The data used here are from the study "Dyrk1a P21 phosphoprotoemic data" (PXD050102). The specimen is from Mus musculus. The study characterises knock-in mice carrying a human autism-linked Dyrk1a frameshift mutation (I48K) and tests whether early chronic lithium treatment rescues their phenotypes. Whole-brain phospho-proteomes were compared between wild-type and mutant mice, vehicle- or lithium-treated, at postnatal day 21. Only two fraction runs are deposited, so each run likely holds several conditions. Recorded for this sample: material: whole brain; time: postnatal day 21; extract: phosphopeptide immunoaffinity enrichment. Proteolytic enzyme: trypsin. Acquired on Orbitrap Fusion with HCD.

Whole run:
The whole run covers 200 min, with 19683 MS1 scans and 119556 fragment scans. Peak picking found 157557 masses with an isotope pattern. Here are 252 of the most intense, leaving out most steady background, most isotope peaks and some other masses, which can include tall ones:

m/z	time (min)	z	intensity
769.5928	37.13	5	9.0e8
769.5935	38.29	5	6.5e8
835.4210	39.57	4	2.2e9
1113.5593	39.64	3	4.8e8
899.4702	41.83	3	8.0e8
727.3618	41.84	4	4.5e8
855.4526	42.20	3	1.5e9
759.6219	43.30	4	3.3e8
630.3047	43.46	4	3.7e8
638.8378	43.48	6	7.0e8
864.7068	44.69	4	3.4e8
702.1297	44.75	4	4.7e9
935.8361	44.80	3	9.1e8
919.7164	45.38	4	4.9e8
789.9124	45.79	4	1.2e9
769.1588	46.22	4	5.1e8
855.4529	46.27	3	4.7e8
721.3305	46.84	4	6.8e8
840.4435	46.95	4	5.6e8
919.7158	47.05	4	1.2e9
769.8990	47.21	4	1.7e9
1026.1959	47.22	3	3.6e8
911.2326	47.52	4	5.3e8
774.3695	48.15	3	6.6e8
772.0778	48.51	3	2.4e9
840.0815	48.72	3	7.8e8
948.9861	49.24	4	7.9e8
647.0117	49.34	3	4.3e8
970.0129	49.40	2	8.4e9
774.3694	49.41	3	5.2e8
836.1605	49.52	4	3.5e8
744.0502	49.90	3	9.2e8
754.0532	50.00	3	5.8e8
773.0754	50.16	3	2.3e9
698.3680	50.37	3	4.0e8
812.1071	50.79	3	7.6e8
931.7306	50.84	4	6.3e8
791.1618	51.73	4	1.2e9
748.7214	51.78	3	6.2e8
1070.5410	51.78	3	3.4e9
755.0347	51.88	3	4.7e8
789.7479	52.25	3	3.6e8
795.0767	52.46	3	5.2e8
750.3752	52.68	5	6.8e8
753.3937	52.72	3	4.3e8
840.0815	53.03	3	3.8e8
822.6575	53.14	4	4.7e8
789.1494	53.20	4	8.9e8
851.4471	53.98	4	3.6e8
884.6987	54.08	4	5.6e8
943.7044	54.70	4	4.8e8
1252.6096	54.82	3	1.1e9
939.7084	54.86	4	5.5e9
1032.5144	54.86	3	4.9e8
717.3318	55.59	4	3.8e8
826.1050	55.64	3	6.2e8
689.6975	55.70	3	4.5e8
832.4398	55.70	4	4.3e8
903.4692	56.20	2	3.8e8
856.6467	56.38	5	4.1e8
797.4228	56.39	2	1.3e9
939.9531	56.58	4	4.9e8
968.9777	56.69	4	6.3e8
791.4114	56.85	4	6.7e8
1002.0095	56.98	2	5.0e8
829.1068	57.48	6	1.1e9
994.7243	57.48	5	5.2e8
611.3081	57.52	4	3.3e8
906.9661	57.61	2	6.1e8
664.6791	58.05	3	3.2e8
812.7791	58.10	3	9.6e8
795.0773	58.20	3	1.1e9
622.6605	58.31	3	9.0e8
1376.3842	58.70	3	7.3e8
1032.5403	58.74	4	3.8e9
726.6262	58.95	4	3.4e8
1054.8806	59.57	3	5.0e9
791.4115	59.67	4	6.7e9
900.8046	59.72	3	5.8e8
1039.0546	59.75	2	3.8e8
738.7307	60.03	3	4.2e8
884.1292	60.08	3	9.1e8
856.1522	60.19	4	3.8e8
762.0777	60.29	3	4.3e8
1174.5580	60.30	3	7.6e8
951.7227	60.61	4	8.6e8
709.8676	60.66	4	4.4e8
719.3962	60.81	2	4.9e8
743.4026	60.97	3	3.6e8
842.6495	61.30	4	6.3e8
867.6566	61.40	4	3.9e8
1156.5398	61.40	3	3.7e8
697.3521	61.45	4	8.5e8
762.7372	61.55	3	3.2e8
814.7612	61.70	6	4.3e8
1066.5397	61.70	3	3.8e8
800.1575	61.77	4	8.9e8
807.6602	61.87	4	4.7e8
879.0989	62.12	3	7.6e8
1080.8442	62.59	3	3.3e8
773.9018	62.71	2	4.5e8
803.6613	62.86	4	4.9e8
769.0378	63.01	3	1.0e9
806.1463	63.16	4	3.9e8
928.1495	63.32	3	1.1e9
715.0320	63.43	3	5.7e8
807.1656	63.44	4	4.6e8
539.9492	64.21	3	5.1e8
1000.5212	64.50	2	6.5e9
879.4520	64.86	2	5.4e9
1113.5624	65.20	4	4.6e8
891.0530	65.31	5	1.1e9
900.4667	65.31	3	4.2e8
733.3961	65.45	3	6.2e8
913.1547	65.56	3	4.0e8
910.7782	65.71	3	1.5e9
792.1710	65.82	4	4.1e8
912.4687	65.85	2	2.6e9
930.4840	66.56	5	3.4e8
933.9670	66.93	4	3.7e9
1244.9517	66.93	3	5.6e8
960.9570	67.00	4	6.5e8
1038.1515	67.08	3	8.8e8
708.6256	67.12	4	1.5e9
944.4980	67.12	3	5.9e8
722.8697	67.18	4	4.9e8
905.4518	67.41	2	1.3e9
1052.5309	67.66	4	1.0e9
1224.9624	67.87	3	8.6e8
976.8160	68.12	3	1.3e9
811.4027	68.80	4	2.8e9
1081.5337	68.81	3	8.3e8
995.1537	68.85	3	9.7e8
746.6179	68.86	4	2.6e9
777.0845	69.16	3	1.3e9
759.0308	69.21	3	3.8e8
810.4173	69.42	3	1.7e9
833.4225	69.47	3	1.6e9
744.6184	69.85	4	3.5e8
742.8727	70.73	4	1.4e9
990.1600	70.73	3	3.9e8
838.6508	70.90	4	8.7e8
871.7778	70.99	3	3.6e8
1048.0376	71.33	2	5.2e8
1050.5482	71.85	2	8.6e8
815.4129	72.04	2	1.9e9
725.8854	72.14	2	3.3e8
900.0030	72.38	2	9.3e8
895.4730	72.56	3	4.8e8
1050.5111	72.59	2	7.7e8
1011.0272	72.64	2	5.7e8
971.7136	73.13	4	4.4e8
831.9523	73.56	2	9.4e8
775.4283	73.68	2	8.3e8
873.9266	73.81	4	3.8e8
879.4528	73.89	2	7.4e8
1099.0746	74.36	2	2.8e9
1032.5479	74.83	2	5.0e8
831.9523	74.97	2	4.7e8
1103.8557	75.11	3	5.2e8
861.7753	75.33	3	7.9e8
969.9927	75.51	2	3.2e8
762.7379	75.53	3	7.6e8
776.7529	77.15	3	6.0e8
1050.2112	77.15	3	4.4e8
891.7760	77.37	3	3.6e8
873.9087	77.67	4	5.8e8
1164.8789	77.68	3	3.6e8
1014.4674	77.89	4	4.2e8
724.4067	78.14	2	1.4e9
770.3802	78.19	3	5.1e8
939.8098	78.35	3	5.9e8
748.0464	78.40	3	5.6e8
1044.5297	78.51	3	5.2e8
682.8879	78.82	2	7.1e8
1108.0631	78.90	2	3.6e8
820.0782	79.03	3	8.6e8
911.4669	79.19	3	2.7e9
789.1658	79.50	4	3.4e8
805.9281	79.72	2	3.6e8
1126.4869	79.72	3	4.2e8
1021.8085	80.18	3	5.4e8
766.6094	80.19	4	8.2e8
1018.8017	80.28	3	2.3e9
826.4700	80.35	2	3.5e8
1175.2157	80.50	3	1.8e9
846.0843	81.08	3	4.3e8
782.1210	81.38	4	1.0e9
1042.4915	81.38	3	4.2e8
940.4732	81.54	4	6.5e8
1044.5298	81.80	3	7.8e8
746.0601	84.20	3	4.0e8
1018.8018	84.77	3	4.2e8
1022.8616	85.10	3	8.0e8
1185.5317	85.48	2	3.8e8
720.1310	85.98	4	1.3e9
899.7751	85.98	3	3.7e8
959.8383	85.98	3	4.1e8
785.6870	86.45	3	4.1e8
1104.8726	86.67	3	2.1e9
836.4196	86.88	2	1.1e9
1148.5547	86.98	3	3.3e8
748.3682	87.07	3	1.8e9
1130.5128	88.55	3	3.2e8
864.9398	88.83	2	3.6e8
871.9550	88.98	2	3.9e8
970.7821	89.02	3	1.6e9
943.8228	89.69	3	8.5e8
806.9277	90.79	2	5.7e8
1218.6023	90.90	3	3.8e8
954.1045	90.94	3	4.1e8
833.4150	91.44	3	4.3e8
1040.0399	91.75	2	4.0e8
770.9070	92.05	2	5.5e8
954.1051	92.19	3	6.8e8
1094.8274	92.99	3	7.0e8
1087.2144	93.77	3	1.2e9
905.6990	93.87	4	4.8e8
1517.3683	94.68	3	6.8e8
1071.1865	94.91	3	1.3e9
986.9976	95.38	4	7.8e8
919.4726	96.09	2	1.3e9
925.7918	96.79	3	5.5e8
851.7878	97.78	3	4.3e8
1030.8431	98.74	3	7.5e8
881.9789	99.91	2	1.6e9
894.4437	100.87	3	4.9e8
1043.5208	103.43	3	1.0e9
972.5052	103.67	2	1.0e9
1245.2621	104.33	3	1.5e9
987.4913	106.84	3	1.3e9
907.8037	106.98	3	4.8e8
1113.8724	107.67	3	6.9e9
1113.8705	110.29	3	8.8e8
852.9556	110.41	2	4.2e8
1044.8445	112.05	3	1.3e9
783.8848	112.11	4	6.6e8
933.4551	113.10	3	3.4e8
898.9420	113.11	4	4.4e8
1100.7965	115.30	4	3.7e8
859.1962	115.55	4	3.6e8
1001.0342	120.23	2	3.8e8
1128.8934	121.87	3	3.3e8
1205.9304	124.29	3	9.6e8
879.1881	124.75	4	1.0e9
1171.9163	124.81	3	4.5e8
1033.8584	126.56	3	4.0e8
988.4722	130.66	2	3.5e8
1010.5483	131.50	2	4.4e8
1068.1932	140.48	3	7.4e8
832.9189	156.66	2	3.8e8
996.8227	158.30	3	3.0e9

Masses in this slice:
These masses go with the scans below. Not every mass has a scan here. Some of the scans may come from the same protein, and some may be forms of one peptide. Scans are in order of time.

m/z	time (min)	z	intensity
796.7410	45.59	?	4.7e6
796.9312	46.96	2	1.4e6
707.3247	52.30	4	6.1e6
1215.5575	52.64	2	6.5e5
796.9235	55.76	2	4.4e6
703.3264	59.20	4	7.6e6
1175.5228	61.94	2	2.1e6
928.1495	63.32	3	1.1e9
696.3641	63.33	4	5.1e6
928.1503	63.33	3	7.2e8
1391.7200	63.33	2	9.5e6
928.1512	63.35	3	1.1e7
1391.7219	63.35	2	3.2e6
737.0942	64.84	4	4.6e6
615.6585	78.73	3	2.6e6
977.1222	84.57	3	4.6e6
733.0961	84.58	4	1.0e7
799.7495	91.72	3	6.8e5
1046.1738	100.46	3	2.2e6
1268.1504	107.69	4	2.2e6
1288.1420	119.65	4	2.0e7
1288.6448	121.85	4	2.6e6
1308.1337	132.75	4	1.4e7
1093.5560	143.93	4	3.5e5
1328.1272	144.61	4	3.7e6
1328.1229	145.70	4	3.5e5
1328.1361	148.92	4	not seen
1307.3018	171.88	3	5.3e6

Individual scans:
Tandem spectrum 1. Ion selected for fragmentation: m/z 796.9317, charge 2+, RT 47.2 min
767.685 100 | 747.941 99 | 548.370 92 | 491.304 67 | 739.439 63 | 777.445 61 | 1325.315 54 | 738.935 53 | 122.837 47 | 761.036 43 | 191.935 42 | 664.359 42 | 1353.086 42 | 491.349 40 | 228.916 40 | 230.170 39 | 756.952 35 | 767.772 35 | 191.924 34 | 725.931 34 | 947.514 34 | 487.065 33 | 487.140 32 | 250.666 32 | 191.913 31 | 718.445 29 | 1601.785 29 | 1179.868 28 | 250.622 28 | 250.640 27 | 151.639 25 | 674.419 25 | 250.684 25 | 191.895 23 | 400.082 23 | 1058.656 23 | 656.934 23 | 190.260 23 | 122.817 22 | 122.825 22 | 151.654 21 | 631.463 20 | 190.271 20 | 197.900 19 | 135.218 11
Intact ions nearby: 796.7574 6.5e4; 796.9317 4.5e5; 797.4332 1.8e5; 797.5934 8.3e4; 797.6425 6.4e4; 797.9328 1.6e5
Sequence: (+304.21)-NSSAITS(+79.97)PK(+304.21)
Chance of being right: 0.85
Source protein: Calcium/calmodulin-dependent protein kinase type II subunit beta (Camk2b, P28652)
Fragment annotation: 548.370: y2, 664.359: b4, 718.445: y4-H3PO4, 747.941: parent-H3PO4++, 777.445: b5, 947.514: b7-H3PO4

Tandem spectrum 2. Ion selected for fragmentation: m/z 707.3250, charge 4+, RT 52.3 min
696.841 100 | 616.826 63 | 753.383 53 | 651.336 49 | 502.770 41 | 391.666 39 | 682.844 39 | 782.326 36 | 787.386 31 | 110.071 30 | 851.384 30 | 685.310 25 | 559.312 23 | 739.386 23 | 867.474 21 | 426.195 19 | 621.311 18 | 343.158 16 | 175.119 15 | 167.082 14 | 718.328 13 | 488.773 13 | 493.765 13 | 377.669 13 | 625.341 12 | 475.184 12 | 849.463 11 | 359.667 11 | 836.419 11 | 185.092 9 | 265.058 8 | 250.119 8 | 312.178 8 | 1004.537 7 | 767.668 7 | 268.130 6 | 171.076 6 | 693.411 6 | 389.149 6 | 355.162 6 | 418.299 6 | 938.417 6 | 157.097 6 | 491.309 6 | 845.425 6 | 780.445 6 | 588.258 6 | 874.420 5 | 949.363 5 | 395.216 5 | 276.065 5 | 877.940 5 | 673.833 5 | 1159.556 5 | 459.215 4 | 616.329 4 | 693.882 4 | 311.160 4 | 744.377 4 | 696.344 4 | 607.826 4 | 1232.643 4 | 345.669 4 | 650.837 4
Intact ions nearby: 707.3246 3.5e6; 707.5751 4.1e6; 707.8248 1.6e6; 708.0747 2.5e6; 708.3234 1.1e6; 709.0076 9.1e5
Sequence: (+304.21)-ISSTSSHIDC(+57.02)LPSTSPS(+79.97)PEM(+15.99)HR
Chance of being right: 0.99
Source protein: Ankyrin-repeat and fibronectin type III domain-containing 1 (Ankfn1, A0A571BF63)
Fragment annotation: 110.071: imm(H), 157.097: internal PS-CO, 167.082: internal PS-H2O, 175.119: y1, 185.092: internal PS, 265.058: internal PS(+79.97), 276.065: internal DC(+57.02), 311.160: y5-CH4SO++, 312.178: y2, 343.158: y5++, 377.669: y6-H3PO4++, 389.149: internal IDC(+57.02), 395.216: y3-CH4SO, 418.299: b1, 426.195: y7-H3PO4++, 459.215: y3, 475.184: y7++, 493.765: b7-H2O++, 502.770: b7++, 559.312: b8++, 588.258: y4, 607.826: b9-H2O++, 616.826: b9++, 621.311: y5-CH4SO, 685.310: y5, 693.411: b4, 696.841: b10++, 744.377: b11-H2O++, 753.383: b11++, 780.445: b5, 836.419: b13-H2O++, 845.425: b13++, 849.463: b6-H2O, 851.384: y7-H3PO4, 867.474: b6, 938.417: y8-H3PO4, 949.363: y7, 1004.537: b7, 1232.643: b9

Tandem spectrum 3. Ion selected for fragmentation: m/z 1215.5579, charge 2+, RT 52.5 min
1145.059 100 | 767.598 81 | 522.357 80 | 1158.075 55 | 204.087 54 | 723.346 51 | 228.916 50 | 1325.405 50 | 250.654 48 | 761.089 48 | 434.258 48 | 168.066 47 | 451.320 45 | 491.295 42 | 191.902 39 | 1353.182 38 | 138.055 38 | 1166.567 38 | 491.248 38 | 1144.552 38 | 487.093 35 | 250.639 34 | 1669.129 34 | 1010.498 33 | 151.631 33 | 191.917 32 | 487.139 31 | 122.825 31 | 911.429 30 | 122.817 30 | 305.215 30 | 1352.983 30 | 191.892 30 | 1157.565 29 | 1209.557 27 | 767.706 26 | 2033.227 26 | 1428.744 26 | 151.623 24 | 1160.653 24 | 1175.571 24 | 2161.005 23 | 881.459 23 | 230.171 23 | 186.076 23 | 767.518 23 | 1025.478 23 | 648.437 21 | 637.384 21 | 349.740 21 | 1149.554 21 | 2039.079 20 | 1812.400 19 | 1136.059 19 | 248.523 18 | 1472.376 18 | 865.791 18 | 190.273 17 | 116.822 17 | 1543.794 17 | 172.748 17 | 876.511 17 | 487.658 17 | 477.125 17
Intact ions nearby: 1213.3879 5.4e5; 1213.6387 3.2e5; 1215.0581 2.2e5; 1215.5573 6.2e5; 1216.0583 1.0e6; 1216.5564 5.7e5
Sequence: (+304.21)-ESSDSTNTT(+79.97)IEDEDAK(+304.21)
Chance of being right: 0.50
Alternatives: (+304.21)-ESSDSTNT(+79.97)TIEDEDAK(+304.21) 0.45
Source protein: Calcium/calmodulin-dependent protein kinase type II subunit beta (Camk2b, P28652)
Fragment annotation for the leading candidate: 305.215: cleaved tag, 434.258: b1, 451.320: y1, 522.357: y2, 637.384: y3, 723.346: b4, 881.459: y5, 911.429: b6, 1010.498: y6, 1025.478: b7, 1166.567: parent-H3PO4++, 1209.557: b9-H3PO4

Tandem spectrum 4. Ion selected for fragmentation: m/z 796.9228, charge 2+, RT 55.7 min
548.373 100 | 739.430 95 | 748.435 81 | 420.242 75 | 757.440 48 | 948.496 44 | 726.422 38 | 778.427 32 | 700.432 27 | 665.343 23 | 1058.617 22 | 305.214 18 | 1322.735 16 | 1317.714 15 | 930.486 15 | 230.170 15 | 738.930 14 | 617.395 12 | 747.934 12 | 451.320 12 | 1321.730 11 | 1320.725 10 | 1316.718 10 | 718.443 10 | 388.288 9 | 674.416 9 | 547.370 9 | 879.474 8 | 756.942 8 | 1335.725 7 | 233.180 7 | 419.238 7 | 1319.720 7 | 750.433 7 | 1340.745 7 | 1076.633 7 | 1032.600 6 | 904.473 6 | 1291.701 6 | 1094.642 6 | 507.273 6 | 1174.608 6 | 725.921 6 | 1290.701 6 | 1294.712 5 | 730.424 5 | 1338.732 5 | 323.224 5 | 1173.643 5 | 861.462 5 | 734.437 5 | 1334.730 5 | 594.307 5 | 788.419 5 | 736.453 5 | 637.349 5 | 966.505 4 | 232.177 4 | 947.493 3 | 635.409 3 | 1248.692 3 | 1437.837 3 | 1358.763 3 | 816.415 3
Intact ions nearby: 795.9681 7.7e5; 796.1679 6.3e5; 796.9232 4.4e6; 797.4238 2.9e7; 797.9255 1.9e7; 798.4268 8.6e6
Sequence: (+304.21)-NSSAITS(+79.97)PK(+304.21)
Chance of being right: 0.45
Alternatives: (+304.21)-NSS(+79.97)AITSPK(+304.21) 0.20; (+304.21)-NS(+79.97)SAITSPK(+304.21) 0.15; (+304.21)-NSSAIT(+79.97)SPK(+304.21) 0.10
Source protein: Calcium/calmodulin-dependent protein kinase type II subunit beta (Camk2b, P28652)
Fragment annotation for the leading candidate: 305.214: cleaved tag, 451.320: y1, 548.373: y2, 617.395: y3-H3PO4, 718.443: y4-H3PO4, 747.934: parent-H3PO4++, 788.419: parent-NH3++, 816.415: y4, 861.462: b6-NH3, 1076.633: y8-H3PO4, 1174.608: y8

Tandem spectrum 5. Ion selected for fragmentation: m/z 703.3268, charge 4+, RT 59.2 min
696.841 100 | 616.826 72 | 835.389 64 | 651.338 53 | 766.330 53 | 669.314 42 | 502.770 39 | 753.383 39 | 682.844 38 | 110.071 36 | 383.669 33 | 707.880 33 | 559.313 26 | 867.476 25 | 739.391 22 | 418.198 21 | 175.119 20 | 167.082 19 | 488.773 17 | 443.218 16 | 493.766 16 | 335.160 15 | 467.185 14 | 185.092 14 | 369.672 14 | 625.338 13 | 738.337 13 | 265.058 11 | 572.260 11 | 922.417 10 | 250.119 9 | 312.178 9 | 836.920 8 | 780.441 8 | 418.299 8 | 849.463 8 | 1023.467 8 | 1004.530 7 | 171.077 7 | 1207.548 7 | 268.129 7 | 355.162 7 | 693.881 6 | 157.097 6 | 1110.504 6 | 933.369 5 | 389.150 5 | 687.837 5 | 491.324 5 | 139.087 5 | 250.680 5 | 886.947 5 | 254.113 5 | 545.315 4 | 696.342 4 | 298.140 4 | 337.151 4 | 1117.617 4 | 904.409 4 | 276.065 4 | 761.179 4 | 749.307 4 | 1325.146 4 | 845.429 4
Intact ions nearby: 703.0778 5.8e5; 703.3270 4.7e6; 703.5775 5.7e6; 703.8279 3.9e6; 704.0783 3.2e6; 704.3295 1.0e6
Against scan 2, this peptide measures about 15.99 Da lighter. Shared peaks include that scan's b7++, b8++, b9++, b10++, b11++, b13++, y1 and y2. Moved by the same mass, divided by the ion's charge: that scan's y3 to 443.218, y4 to 572.260, y5 to 669.314, y5++ to 335.160, y7 to 933.369.
Sequence: (+304.21)-ISSTSSHIDC(+57.02)LPSTSPS(+79.97)PEMHR
Chance of being right: 0.99
Source protein: Ankyrin-repeat and fibronectin type III domain-containing 1 (Ankfn1, A0A571BF63)
Fragment annotation: 110.071: imm(H), 157.097: internal PS-CO, 167.082: internal PS-H2O, 175.119: y1, 185.092: internal PS, 265.058: internal PS(+79.97), 276.065: internal DC(+57.02), 312.178: y2, 335.160: y5++, 369.672: y6-H3PO4++, 389.150: internal IDC(+57.02), 418.198: y7-H3PO4++, 418.299: b1, 443.218: y3, 467.185: y7++, 493.766: b7-H2O++, 502.770: b7++, 559.313: b8++, 572.260: y4, 616.826: b9++, 669.314: y5, 687.837: b10-H2O++, 696.841: b10++, 738.337: y6-H3PO4, 753.383: b11++, 780.441: b5, 835.389: y7-H3PO4, 845.429: b13++, 849.463: b6-H2O, 867.476: b6, 886.947: b14-H2O++, 922.417: y8-H3PO4, 933.369: y7, 1004.530: b7, 1023.467: y9-H3PO4, 1110.504: y10-H3PO4, 1117.617: b8, 1207.548: y11-H3PO4

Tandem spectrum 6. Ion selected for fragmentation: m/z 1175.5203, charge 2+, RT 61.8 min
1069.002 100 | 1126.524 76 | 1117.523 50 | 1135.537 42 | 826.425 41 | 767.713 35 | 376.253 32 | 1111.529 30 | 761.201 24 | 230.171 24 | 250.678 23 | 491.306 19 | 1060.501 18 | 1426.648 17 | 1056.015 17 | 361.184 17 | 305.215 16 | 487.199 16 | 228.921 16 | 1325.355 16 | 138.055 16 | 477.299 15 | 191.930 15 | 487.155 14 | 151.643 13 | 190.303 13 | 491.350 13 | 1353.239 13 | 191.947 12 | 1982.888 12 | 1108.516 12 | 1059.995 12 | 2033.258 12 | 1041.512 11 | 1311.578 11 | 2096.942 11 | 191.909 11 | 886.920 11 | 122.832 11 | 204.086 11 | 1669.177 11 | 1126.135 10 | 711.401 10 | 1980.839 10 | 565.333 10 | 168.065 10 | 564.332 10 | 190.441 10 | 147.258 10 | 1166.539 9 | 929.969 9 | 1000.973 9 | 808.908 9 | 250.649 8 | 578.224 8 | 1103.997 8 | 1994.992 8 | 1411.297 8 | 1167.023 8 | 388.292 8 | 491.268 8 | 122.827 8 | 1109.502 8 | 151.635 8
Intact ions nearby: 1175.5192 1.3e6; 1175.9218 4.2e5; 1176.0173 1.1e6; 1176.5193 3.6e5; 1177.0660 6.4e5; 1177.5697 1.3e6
Sequence: (+304.21)-ATSFDSQGSC(+57.02)SSPRPPST(+79.97)P
Chance of being right: 0.70
Alternatives: (+304.21)-ATSFDSQGSC(+57.02)SSPRPPS(+79.97)TP 0.15
Source protein: Synaptotagmin-10 (Syt10, Q9R0N4)
Fragment annotation for the leading candidate: 305.215: cleaved tag, 376.253: b1, 477.299: b2, 564.332: b3, 578.224: y5, 711.401: b4, 826.425: b5, 886.920: b14++, 1041.512: b7, 1069.002: b18-H3PO4++, 1126.524: parent-H3PO4++, 1167.023: parent-NH3++, 1426.648: y14-H3PO4

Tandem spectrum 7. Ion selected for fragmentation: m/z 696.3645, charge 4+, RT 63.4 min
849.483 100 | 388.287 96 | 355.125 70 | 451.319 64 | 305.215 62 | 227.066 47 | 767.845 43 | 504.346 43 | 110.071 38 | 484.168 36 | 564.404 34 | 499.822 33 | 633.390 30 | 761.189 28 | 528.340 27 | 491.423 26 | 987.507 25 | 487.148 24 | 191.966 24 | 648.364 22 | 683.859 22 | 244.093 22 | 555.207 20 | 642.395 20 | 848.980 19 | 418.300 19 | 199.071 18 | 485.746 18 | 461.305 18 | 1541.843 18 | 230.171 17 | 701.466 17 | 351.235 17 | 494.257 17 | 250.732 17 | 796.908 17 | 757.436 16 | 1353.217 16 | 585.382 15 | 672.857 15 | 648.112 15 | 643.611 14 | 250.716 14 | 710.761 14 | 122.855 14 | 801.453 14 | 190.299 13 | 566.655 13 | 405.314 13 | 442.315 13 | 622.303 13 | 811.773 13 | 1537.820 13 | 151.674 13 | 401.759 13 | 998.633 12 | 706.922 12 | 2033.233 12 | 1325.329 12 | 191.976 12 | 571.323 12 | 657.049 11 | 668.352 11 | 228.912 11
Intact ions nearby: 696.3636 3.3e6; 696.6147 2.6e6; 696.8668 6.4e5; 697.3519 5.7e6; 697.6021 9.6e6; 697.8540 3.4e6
Sequence: (+42.01)-S(+79.97)DQEAK(+304.21)PSTEDLGDK(+304.21)K(+304.21)
Chance of being right: 0.99
Source protein: Small ubiquitin-related modifier 1 (Sumo1, P63166)
Fragment annotation: 227.066: b2-H3PO4, 305.215: cleaved tag, 355.125: b3-H3PO4, 442.315: y2++, 451.319: y1, 484.168: b4-H3PO4, 494.257: b6-H3PO4++, 499.822: y3++, 528.340: y4++, 555.207: b5-H3PO4, 566.655: y10+++, 633.390: y6-H2O++, 642.395: y6++, 706.922: y7++, 710.761: y11+++, 757.436: y8++, 849.483: y10++, 987.507: b6-H3PO4, 998.633: y3

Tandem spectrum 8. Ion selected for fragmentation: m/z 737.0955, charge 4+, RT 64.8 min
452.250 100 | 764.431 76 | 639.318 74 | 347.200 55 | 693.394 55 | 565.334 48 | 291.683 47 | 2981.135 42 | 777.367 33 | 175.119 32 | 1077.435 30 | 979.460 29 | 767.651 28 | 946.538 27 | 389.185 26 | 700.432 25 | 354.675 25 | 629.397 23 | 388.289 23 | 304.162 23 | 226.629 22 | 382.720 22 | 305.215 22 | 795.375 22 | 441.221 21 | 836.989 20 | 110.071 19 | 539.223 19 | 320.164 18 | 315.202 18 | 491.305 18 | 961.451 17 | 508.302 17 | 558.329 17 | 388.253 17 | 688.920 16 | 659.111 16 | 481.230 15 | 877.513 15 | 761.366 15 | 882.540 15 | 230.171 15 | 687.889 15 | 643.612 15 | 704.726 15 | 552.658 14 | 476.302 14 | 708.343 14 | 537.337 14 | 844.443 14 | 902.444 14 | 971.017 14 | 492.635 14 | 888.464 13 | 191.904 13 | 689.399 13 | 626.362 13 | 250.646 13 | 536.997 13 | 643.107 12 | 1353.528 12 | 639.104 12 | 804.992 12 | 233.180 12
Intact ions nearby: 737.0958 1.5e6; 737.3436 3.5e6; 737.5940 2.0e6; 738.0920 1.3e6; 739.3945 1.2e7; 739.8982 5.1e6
Sequence: (+304.21)-M(+15.99)LQAIS(+79.97)PK(+304.21)QS(+79.97)PSSS(+79.97)PTHER
Chance of being right: 0.99
Source protein: Choline-phosphate cytidylyltransferase A (Pcyt1a, P49586)
Fragment annotation: 110.071: imm(H), 175.119: y1, 304.162: y2, 305.215: cleaved tag, 320.164: y5++, 354.675: y6-H3PO4++, 441.221: y3, 452.250: b1, 537.337: a2, 539.223: y9++, 565.334: b2, 629.397: b3-CH4SO, 639.318: y5, 693.394: b3, 700.432: b4-CH4SO, 708.343: y6-H3PO4, 764.431: b4, 795.375: y7-H3PO4, 877.513: b5, 902.444: y13-H3PO4++, 946.538: b6-H3PO4, 979.460: y9-H3PO4, 1077.435: y9

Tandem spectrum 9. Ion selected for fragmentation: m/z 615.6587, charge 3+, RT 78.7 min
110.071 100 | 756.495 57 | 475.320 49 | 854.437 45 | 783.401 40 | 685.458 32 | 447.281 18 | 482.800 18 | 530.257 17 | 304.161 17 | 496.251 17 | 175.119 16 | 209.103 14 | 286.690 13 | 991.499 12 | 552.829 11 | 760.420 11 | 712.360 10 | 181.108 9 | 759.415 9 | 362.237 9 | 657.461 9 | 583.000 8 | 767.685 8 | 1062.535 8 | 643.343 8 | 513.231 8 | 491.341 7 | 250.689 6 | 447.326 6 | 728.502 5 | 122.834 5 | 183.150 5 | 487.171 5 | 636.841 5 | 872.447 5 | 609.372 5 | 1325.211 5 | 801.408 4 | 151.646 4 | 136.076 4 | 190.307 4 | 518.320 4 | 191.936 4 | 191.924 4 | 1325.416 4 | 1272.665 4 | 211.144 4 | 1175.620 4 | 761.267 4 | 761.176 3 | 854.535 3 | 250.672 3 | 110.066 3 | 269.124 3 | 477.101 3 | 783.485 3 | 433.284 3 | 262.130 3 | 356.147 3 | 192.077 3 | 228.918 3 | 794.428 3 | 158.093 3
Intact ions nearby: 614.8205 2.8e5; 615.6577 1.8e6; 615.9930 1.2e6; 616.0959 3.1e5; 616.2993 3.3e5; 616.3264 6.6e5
Sequence: (+304.21)-GLPLAHAAS(+79.97)LPEER
Chance of being right: 0.99
Source protein: Ankyrin-repeat and fibronectin type III domain-containing 1 (Ankfn1, A0A571BF63)
Fragment annotation: 110.071: imm(H), 158.093: y1-NH3, 175.119: y1, 181.108: internal AH-CO, 183.150: internal LP-CO, 209.103: internal AH, 211.144: internal LP, 304.161: y2, 356.147: internal PEE, 362.237: b1, 447.281: b6++, 447.326: a2, 475.320: b2, 482.800: b7++, 496.251: y9-H3PO4++, 513.231: y4-NH3, 518.320: b8++, 530.257: y4, 552.829: b9-H3PO4++, 583.000: parent-H3PO4+++, 609.372: b10-H3PO4++, 636.841: y12-H3PO4++, 643.343: y5, 657.461: a4, 685.458: b4, 712.360: y6-H3PO4, 728.502: a5, 756.495: b5, 783.401: y7-H3PO4, 854.437: y8-H3PO4, 991.499: y9-H3PO4, 1062.535: y10-H3PO4, 1175.620: y11-H3PO4, 1272.665: y12-H3PO4

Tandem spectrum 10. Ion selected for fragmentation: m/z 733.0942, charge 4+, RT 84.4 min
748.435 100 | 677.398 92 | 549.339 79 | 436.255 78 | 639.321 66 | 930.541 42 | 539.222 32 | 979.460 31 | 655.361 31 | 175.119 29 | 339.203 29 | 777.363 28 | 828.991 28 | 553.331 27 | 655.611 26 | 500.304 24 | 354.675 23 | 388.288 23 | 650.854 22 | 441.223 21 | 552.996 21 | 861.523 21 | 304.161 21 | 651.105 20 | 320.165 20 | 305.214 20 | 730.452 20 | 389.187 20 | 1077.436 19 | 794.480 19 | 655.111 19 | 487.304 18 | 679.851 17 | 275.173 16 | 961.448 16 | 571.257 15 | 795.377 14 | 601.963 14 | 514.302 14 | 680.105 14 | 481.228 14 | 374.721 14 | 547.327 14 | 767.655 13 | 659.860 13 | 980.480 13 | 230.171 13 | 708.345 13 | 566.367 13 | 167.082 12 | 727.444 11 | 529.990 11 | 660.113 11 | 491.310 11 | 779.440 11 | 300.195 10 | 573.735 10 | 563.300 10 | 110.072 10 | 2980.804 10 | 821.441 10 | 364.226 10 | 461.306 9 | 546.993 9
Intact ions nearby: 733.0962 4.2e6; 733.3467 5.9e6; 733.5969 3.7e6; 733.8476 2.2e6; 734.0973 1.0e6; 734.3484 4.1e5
Compared with scan 8, the neutral mass is about 16.01 Da lighter. The peaks in common include that scan's y1, y2, y3, y5, y5++, y9 and y9++. Moved by the same mass: scan 8's b1 to 436.255, b2 to 549.339, b3 to 677.398, b4 to 748.435, b5 to 861.523.
Sequence: (+304.21)-MLQAIS(+79.97)PK(+304.21)QS(+79.97)PSSS(+79.97)PTHER
Chance of being right: 0.99
Source protein: Choline-phosphate cytidylyltransferase A (Pcyt1a, P49586)
Fragment annotation: 110.072: imm(H), 175.119: y1, 304.161: y2, 305.214: cleaved tag, 320.165: y5++, 354.675: y6-H3PO4++, 436.255: b1, 441.223: y3, 539.222: y9++, 549.339: b2, 573.735: y10-H3PO4++, 639.321: y5, 677.398: b3, 708.345: y6-H3PO4, 730.452: b8-H3PO4++, 748.435: b4, 779.440: b8++, 794.480: b9-H3PO4++, 795.377: y7-H3PO4, 861.523: b5, 930.541: b6-H3PO4, 979.460: y9-H3PO4, 1077.436: y9

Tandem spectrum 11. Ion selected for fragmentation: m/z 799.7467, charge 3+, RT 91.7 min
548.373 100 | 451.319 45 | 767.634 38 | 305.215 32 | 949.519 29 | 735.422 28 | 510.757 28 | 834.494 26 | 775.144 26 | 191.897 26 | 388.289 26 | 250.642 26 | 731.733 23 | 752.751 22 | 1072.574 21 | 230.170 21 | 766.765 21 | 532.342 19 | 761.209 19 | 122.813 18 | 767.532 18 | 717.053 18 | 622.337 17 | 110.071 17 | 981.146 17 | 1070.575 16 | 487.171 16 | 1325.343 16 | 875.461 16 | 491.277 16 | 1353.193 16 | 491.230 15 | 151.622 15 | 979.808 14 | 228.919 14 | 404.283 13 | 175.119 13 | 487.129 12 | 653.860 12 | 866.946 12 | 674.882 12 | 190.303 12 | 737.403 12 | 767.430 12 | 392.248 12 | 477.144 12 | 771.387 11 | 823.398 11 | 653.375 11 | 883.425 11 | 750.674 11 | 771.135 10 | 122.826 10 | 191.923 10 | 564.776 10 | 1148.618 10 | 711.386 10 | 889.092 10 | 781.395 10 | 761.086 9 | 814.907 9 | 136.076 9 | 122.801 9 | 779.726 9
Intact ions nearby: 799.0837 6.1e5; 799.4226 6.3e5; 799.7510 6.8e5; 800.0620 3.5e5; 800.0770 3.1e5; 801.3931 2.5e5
Sequence: not identified

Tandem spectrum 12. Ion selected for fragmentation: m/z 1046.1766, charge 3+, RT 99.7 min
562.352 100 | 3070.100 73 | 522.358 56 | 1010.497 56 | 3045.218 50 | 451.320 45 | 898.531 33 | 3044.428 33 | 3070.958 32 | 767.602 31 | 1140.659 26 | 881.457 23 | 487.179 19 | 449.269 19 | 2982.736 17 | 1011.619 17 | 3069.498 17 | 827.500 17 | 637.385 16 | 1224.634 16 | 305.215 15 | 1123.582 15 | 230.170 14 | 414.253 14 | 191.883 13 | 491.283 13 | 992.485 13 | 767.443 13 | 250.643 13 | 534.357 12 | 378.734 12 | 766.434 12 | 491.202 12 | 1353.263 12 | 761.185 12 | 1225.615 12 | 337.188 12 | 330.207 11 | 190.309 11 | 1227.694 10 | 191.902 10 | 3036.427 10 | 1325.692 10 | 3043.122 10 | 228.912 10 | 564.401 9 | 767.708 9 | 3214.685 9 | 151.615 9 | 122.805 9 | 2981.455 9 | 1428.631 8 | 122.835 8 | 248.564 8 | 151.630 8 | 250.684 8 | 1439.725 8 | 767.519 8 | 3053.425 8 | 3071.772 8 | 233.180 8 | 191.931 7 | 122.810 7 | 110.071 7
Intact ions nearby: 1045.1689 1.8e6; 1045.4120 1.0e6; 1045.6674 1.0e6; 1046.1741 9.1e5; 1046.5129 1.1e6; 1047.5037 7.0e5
Sequence: (+304.21)-GSLPPAALESS(+79.97)DSTNTTIEDEDAK(+304.21)
Chance of being right: 0.45
Alternatives: (+304.21)-GSLPPAALESSDS(+79.97)TNTTIEDEDAK(+304.21) 0.40; (+304.21)-GSLPPAALESSDST(+79.97)NTTIEDEDAK(+304.21) 0.10
Source protein: a variant or close relative of Calcium/calmodulin-dependent protein kinase type II subunit beta (Camk2b, P28652)
Fragment annotation for the leading candidate: 305.215: cleaved tag, 337.188: internal PPAA, 449.269: b2, 451.320: y1, 522.358: y2, 534.357: a3, 562.352: b3, 637.385: y3, 766.434: y4, 827.500: b6, 881.457: y5, 898.531: b7, 992.485: y6-H2O, 1010.497: y6, 1011.619: b8, 1123.582: y7, 1140.659: b9, 1224.634: y8, 1227.694: b10, 1439.725: y10

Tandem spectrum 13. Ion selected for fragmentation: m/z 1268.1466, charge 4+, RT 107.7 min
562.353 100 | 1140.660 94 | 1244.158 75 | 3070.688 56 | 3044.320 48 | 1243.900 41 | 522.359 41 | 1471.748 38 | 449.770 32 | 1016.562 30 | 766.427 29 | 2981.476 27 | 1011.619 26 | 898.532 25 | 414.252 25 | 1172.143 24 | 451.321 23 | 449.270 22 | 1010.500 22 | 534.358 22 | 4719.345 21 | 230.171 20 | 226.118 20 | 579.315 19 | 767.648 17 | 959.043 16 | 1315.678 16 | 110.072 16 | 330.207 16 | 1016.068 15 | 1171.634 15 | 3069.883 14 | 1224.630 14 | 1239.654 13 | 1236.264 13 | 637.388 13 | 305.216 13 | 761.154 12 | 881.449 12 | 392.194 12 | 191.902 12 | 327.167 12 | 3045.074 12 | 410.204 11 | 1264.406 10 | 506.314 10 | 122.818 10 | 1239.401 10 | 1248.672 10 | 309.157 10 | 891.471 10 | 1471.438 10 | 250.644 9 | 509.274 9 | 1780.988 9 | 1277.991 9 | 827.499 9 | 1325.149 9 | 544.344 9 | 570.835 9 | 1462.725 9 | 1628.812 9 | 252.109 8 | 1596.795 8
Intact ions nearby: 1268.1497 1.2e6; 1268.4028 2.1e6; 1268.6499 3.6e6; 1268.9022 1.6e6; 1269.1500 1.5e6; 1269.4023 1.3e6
Sequence: (+304.21)-GSLPPAALEPQTTVIHNPVDGIK(+304.21)ES(+79.97)SDSTNTTIEDEDAK(+304.21)
Chance of being right: 0.25
Alternatives: (+304.21)-GSLPPAALEPQTTVIHNPVDGIK(+304.21)ESSDS(+79.97)TNTTIEDEDAK(+304.21) 0.25; (+304.21)-GSLPPAALEPQTTVIHNPVDGIK(+304.21)ESS(+79.97)DSTNTTIEDEDAK(+304.21) 0.25; (+304.21)-GSLPPAALEPQTTVIHNPVDGIK(+304.21)ESSDST(+79.97)NTTIEDEDAK(+304.21) 0.10
Source protein: Calcium/calmodulin-dependent protein kinase type II subunit beta (Camk2b, P28652), if the peptide is right
Fragment annotation for the leading candidate: 110.072: imm(H), 226.118: internal PQ, 252.109: internal HN, 305.216: cleaved tag, 309.157: internal PQT-H2O, 327.167: internal PQT, 449.270: b2, 451.321: y1, 522.359: y2, 534.358: a3, 544.344: b3-H2O, 562.353: b3, 579.315: internal PPAALE, 637.388: y3, 766.427: y4, 827.499: b6, 881.449: y5, 898.532: b7, 959.043: b16++, 1010.500: y6, 1011.619: b8, 1016.068: b17++, 1016.562: b17++ isotope, 1140.660: b9, 1171.634: b20++, 1172.143: b20++ isotope, 1224.630: y8, 1315.678: y19-H3PO4++, 1596.795: y24-H3PO4++

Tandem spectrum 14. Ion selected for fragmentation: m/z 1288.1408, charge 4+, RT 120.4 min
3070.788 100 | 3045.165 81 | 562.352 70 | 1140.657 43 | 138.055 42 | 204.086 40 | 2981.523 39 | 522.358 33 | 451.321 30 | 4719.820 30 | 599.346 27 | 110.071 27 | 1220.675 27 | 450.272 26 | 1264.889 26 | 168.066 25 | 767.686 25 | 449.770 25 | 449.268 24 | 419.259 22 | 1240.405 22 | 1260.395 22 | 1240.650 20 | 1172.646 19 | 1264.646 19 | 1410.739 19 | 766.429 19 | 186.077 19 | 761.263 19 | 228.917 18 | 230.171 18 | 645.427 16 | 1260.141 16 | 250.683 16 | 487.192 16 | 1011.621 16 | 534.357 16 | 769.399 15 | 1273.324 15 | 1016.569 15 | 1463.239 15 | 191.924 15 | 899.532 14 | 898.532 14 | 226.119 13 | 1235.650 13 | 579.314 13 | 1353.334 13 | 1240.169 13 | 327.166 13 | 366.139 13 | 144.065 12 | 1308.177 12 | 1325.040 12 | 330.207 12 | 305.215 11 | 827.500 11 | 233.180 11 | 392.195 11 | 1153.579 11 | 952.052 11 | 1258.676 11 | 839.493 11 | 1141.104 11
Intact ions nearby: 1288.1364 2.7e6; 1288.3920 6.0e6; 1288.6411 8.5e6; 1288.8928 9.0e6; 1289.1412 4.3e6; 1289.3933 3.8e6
Sequence: no peptide assigned

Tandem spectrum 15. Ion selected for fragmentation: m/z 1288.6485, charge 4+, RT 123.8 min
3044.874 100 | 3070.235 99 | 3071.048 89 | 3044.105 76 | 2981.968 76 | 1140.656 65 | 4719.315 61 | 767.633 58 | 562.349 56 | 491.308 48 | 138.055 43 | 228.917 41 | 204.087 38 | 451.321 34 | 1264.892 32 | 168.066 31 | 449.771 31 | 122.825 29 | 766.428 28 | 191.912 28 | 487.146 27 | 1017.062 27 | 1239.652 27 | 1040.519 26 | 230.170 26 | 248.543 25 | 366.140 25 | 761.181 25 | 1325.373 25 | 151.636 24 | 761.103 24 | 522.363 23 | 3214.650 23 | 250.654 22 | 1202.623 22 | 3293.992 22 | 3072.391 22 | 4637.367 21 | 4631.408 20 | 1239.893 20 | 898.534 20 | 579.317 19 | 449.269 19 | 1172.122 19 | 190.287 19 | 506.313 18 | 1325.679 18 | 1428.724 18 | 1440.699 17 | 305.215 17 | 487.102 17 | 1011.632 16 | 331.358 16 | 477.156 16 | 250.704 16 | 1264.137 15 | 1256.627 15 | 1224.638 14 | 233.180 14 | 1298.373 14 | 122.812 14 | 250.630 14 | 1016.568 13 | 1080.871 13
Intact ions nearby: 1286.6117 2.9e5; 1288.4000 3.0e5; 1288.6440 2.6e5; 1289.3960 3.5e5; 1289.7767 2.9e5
Sequence: (+304.21)-GSLPPAALEPQT(+79.97)T(+79.97)VIHNPVDGIK(+304.21)ESSDSTNTTIEDEDAK(+304.21) picked at isotope +2
Chance of being right: 0.15
Alternatives: (+304.21)-GSLPPAALEPQT(+79.97)T(+79.97)VIHNPVDGIK(+304.21)ESSDSTN(+0.98)TTIEDEDAK(+304.21) picked at isotope +1 0.05; (+304.21)-GSLPPAALEPQTTVIHNPVDGIK(+304.21)ES(+79.97)SDS(+79.97)TNTTIEDEDAK(+304.21) picked at isotope +2 0.05; (+304.21)-GSLPPAALEPQTT(+79.97)VIHNPVDGIK(+304.21)ES(+79.97)SDSTNTTIEDEDAK(+304.21) picked at isotope +2 0.05
Source protein: Calcium/calmodulin-dependent protein kinase type II subunit beta (Camk2b, P28652), if the peptide is right
Fragment annotation for the leading candidate: 305.215: cleaved tag, 449.269: b2, 451.321: y1, 522.363: y2, 562.349: b3, 766.428: y4, 898.534: b7, 1011.632: b8, 1140.656: b9, 1202.623: b20-H3PO4++, 1224.638: y8, 1325.679: y9

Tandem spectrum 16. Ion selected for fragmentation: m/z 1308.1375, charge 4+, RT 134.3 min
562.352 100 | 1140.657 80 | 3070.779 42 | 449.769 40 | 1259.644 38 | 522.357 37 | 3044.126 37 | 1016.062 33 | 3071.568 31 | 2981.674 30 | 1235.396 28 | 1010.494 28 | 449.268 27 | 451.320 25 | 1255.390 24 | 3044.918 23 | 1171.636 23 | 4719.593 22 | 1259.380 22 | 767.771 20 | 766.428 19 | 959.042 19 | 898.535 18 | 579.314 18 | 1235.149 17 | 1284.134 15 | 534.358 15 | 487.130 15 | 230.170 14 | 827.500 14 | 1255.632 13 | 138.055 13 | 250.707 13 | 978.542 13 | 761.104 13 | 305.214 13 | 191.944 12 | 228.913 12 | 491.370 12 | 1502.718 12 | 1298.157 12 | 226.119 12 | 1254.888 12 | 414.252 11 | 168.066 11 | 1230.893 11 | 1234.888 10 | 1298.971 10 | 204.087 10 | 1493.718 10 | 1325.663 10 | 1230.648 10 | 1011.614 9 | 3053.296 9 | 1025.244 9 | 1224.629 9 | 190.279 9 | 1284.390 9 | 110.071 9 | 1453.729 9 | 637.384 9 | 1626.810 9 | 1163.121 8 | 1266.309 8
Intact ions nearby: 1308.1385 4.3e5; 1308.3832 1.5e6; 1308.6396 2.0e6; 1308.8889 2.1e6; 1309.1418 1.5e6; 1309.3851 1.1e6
Sequence: (+304.21)-GSLPPAALEPQTTVIHNPVDGIK(+304.21)ES(+79.97)S(+79.97)DS(+79.97)TNTTIEDEDAK(+304.21)
Chance of being right: 0.30
Alternatives: (+304.21)-GSLPPAALEPQTTVIHNPVDGIK(+304.21)ES(+79.97)SDS(+79.97)T(+79.97)NTTIEDEDAK(+304.21) 0.15; (+304.21)-GSLPPAALEPQTTVIHNPVDGIK(+304.21)ES(+79.97)S(+79.97)DST(+79.97)NTTIEDEDAK(+304.21) 0.15; (+304.21)-GSLPPAALEPQTTVIHNPVDGIK(+304.21)ESS(+79.97)DS(+79.97)T(+79.97)NTTIEDEDAK(+304.21) 0.15
Source protein: Calcium/calmodulin-dependent protein kinase type II subunit beta (Camk2b, P28652), if the peptide is right
Fragment annotation for the leading candidate: 110.071: imm(H), 226.119: internal PQ, 305.214: cleaved tag, 449.268: b2, 451.320: y1, 522.357: y2, 534.358: a3, 562.352: b3, 579.314: internal PPAALE, 637.384: y3, 766.428: y4, 827.500: b6, 898.535: b7, 959.042: b16++, 1010.494: y6, 1011.614: b8, 1016.062: b17++, 1025.244: b24+++, 1140.657: b9, 1163.121: b20-NH3++, 1171.636: b20++, 1224.629: y8

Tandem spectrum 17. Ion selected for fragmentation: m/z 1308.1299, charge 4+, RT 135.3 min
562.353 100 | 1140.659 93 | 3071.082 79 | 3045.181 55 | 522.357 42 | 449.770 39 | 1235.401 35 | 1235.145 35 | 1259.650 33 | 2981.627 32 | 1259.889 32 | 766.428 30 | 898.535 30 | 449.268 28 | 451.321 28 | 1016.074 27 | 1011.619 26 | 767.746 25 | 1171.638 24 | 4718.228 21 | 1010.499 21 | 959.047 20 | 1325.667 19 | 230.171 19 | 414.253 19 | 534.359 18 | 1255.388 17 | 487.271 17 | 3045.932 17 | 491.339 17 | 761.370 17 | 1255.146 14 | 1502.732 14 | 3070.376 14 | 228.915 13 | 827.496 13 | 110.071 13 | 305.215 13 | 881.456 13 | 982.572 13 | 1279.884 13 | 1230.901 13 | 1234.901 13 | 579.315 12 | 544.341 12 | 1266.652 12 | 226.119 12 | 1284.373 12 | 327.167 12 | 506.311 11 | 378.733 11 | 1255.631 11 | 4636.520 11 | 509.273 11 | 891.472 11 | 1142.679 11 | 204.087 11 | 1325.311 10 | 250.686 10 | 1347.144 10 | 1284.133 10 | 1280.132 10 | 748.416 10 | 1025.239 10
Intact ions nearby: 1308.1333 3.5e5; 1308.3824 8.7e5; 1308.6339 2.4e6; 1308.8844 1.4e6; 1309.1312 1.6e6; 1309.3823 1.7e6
Sequence: (+304.21)-GSLPPAALEPQTTVIHNPVDGIK(+304.21)ES(+79.97)S(+79.97)DS(+79.97)TNTTIEDEDAK(+304.21)
Chance of being right: 0.20
Alternatives: (+304.21)-GSLPPAALEPQTTVIHNPVDGIK(+304.21)ES(+79.97)SDS(+79.97)T(+79.97)NTTIEDEDAK(+304.21) 0.10; (+304.21)-GSLPPAALEPQTTVIHNPVDGIK(+304.21)ES(+79.97)S(+79.97)DST(+79.97)NTTIEDEDAK(+304.21) 0.10; (+304.21)-GSLPPAALEPQTTVIHNPVDGIK(+304.21)ESS(+79.97)DS(+79.97)T(+79.97)NTTIEDEDAK(+304.21) 0.10
Source protein: Calcium/calmodulin-dependent protein kinase type II subunit beta (Camk2b, P28652), if the peptide is right
Fragment annotation for the leading candidate: 110.071: imm(H), 226.119: internal PQ, 305.215: cleaved tag, 327.167: internal PQT, 449.268: b2, 451.321: y1, 522.357: y2, 534.359: a3, 544.341: b3-H2O, 562.353: b3, 579.315: internal PPAALE, 748.416: y4-H2O, 766.428: y4, 827.496: b6, 881.456: y5, 898.535: b7, 959.047: b16++, 1010.499: y6, 1011.619: b8, 1016.074: b17++, 1025.239: b24+++, 1140.659: b9, 1171.638: b20++, 1325.667: y9

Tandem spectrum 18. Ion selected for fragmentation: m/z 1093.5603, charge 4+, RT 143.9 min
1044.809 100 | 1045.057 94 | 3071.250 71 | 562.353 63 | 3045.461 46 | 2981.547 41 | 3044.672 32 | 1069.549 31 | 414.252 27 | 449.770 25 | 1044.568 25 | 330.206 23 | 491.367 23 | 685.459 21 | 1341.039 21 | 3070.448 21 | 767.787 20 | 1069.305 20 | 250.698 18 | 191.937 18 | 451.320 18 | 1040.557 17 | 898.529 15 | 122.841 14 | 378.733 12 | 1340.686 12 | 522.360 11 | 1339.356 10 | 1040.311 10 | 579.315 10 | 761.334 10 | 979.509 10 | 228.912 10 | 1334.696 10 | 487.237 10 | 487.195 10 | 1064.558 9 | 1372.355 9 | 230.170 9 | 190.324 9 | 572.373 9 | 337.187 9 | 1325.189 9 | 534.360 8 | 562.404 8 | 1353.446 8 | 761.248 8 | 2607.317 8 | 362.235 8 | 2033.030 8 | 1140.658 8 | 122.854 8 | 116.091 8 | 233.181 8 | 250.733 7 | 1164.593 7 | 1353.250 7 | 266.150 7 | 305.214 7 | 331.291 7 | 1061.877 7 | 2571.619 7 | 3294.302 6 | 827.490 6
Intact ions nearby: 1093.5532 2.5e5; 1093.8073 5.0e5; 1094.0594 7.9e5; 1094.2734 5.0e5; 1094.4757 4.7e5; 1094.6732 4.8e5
Sequence: (+304.21)-GSLPPAALEPQTTVIHNPVDGIK(+304.21)ESSDSTNTTIEDE
Chance of being right: 0.60
Source protein: Calcium/calmodulin-dependent protein kinase type II subunit beta (Camk2b, P28652), if the peptide is right
Fragment annotation: 305.214: cleaved tag, 362.235: b1, 534.360: a3, 562.353: b3, 827.490: b6, 898.529: b7, 1140.658: b9

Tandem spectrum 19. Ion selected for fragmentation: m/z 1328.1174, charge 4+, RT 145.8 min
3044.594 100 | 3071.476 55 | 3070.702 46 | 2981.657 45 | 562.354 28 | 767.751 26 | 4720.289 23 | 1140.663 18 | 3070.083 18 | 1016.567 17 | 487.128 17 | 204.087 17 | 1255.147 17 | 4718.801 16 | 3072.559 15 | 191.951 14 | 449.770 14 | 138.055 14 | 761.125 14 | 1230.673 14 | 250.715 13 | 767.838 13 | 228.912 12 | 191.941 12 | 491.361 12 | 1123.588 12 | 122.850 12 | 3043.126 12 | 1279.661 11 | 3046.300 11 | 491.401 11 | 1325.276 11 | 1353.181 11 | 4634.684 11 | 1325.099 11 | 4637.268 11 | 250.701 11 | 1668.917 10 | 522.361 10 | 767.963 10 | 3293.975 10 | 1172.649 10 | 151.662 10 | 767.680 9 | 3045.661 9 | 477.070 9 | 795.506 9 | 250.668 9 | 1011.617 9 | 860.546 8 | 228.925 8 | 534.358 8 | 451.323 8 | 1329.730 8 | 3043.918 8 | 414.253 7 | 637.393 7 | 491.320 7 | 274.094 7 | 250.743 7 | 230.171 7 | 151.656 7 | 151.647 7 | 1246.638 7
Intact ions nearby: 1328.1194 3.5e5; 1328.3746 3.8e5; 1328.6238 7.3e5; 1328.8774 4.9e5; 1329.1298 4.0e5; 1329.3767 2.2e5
Sequence: not identified

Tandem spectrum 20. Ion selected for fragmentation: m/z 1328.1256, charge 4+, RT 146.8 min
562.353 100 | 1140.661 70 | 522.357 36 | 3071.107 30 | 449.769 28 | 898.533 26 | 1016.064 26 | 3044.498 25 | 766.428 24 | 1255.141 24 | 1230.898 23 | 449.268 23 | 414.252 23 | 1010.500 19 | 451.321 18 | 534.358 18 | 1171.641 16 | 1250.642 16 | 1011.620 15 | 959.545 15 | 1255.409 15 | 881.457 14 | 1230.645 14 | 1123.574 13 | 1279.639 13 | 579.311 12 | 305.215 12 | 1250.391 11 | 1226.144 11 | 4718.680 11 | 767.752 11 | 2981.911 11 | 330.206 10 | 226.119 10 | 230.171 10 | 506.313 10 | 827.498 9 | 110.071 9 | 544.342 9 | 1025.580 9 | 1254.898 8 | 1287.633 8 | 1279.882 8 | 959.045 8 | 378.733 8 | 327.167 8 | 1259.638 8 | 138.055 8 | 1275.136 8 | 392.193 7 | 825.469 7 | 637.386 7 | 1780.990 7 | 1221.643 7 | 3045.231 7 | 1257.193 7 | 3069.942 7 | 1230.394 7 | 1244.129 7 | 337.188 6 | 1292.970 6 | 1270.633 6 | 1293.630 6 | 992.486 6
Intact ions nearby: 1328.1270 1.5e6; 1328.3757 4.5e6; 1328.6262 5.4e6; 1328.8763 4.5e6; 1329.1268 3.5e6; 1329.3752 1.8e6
Sequence: (+304.21)-GSLPPAALEPQTTVIHNPVDGIK(+304.21)ES(+79.97)S(+79.97)DS(+79.97)T(+79.97)NTTIEDEDAK(+304.21)
Chance of being right: 0.20
Alternatives: (+304.21)-GSLPPAALEPQTTVIHNPVDGIK(+304.21)ES(+79.97)S(+79.97)DS(+79.97)TNT(+79.97)TIEDEDAK(+304.21) 0.15; (+304.21)-GSLPPAALEPQTTVIHNPVDGIK(+304.21)ES(+79.97)SDS(+79.97)T(+79.97)NT(+79.97)TIEDEDAK(+304.21) 0.05; (+304.21)-GSLPPAALEPQTTVIHNPVDGIK(+304.21)ES(+79.97)S(+79.97)DST(+79.97)NT(+79.97)TIEDEDAK(+304.21) 0.05
Source protein: Calcium/calmodulin-dependent protein kinase type II subunit beta (Camk2b, P28652), if the peptide is right
Fragment annotation for the leading candidate: 110.071: imm(H), 226.119: internal PQ, 305.215: cleaved tag, 327.167: internal PQT, 337.188: internal PPAA, 449.268: b2, 451.321: y1, 522.357: y2, 534.358: a3, 544.342: b3-H2O, 562.353: b3, 579.311: internal PPAALE, 637.386: y3, 766.428: y4, 827.498: b6, 881.457: y5, 898.533: b7, 959.045: b16++, 959.545: b16++ isotope, 992.486: y6-H2O, 1010.500: y6, 1011.620: b8, 1016.064: b17++, 1123.574: y7, 1140.661: b9, 1171.641: b20++

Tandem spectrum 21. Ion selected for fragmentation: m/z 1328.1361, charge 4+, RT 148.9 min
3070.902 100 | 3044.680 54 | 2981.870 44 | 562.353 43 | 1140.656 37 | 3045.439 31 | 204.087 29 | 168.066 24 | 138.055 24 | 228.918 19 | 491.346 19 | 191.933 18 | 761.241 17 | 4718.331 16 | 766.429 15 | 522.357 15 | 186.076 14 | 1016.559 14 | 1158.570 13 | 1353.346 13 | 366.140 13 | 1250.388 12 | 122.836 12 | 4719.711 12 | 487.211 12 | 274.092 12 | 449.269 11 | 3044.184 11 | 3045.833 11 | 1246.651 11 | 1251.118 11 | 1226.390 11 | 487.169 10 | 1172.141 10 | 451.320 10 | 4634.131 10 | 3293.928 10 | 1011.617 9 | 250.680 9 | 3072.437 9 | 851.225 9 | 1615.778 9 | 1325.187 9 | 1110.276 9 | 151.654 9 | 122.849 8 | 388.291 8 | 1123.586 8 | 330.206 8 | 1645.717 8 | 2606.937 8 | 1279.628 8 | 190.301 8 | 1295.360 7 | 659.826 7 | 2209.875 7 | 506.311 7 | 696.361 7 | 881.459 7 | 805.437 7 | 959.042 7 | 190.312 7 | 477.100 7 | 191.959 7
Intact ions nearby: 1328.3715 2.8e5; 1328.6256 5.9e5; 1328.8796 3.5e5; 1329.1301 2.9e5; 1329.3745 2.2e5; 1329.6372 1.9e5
Sequence: no reliable match

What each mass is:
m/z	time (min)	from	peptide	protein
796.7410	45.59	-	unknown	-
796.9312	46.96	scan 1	(+304.21)-NSSAITS(+79.97)PK(+304.21)	Camk2b
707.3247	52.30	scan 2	(+304.21)-ISSTSSHIDC(+57.02)LPSTSPS(+79.97)PEM(+15.99)HR	Ankfn1
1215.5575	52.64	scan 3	(+304.21)-ESSDSTNTT(+79.97)IEDEDAK(+304.21) (site uncertain)	Camk2b
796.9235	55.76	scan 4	(+304.21)-NSSAITS(+79.97)PK(+304.21) (site uncertain)	Camk2b
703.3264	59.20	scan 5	(+304.21)-ISSTSSHIDC(+57.02)LPSTSPS(+79.97)PEMHR	Ankfn1
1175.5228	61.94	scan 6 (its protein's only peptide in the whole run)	(+304.21)-ATSFDSQGSC(+57.02)SSPRPPST(+79.97)P (site uncertain)	Syt10 (rests on one peptide)
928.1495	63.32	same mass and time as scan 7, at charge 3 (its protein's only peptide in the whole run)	(+42.01)-S(+79.97)DQEAK(+304.21)PSTEDLGDK(+304.21)K(+304.21)	Sumo1 (rests on one peptide)
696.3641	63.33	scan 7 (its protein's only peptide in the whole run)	(+42.01)-S(+79.97)DQEAK(+304.21)PSTEDLGDK(+304.21)K(+304.21)	Sumo1 (rests on one peptide)
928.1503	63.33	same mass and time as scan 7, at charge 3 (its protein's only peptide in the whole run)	(+42.01)-S(+79.97)DQEAK(+304.21)PSTEDLGDK(+304.21)K(+304.21)	Sumo1 (rests on one peptide)
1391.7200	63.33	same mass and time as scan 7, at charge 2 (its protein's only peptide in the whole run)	(+42.01)-S(+79.97)DQEAK(+304.21)PSTEDLGDK(+304.21)K(+304.21)	Sumo1 (rests on one peptide)
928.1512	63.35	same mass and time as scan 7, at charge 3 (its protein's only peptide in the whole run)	(+42.01)-S(+79.97)DQEAK(+304.21)PSTEDLGDK(+304.21)K(+304.21)	Sumo1 (rests on one peptide)
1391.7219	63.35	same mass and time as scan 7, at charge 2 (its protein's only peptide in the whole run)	(+42.01)-S(+79.97)DQEAK(+304.21)PSTEDLGDK(+304.21)K(+304.21)	Sumo1 (rests on one peptide)
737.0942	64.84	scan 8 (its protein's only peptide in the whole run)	(+304.21)-M(+15.99)LQAIS(+79.97)PK(+304.21)QS(+79.97)PSSS(+79.97)PTHER	Pcyt1a (rests on one peptide)
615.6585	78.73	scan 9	(+304.21)-GLPLAHAAS(+79.97)LPEER	Ankfn1
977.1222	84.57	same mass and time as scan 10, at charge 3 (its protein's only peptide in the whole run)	(+304.21)-MLQAIS(+79.97)PK(+304.21)QS(+79.97)PSSS(+79.97)PTHER	Pcyt1a (rests on one peptide)
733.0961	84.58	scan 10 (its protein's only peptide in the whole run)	(+304.21)-MLQAIS(+79.97)PK(+304.21)QS(+79.97)PSSS(+79.97)PTHER	Pcyt1a (rests on one peptide)
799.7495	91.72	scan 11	unknown	-
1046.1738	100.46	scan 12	(+304.21)-GSLPPAALESS(+79.97)DSTNTTIEDEDAK(+304.21) (site uncertain)	a variant or close relative of Camk2b
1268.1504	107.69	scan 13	(+304.21)-GSLPPAALEPQTTVIHNPVDGIK(+304.21)ES(+79.97)SDSTNTTIEDEDAK(+304.21) (only a guess)	Camk2b, if the peptide is right
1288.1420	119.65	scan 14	unknown	-
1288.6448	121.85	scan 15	(+304.21)-GSLPPAALEPQT(+79.97)T(+79.97)VIHNPVDGIK(+304.21)ESSDSTNTTIEDEDAK(+304.21) picked at isotope +2 (only a guess)	Camk2b, if the peptide is right
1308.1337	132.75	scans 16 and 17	(+304.21)-GSLPPAALEPQTTVIHNPVDGIK(+304.21)ES(+79.97)S(+79.97)DS(+79.97)TNTTIEDEDAK(+304.21) (only a guess)	Camk2b, if the peptide is right
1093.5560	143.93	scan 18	(+304.21)-GSLPPAALEPQTTVIHNPVDGIK(+304.21)ESSDSTNTTIEDE (uncertain)	Camk2b, if the peptide is right
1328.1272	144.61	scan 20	(+304.21)-GSLPPAALEPQTTVIHNPVDGIK(+304.21)ES(+79.97)S(+79.97)DS(+79.97)T(+79.97)NTTIEDEDAK(+304.21) (only a guess)	Camk2b, if the peptide is right
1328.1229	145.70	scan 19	unknown	-
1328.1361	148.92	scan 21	unknown	-
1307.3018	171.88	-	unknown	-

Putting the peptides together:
- Scans 1, 3, 4 and 12: 3 peptides of Calcium/calmodulin-dependent protein kinase type II subunit beta (Camk2b, P28652) or of its close relatives. Scans 13, 15, 16, 17, 18 and 20 may belong here too.
- Scans 2, 5 and 9: 2 peptides of Ankyrin-repeat and fibronectin type III domain-containing 1 (Ankfn1, A0A571BF63). These scans cover residues 995-1016 and 1205-1218 of its 1286 residues.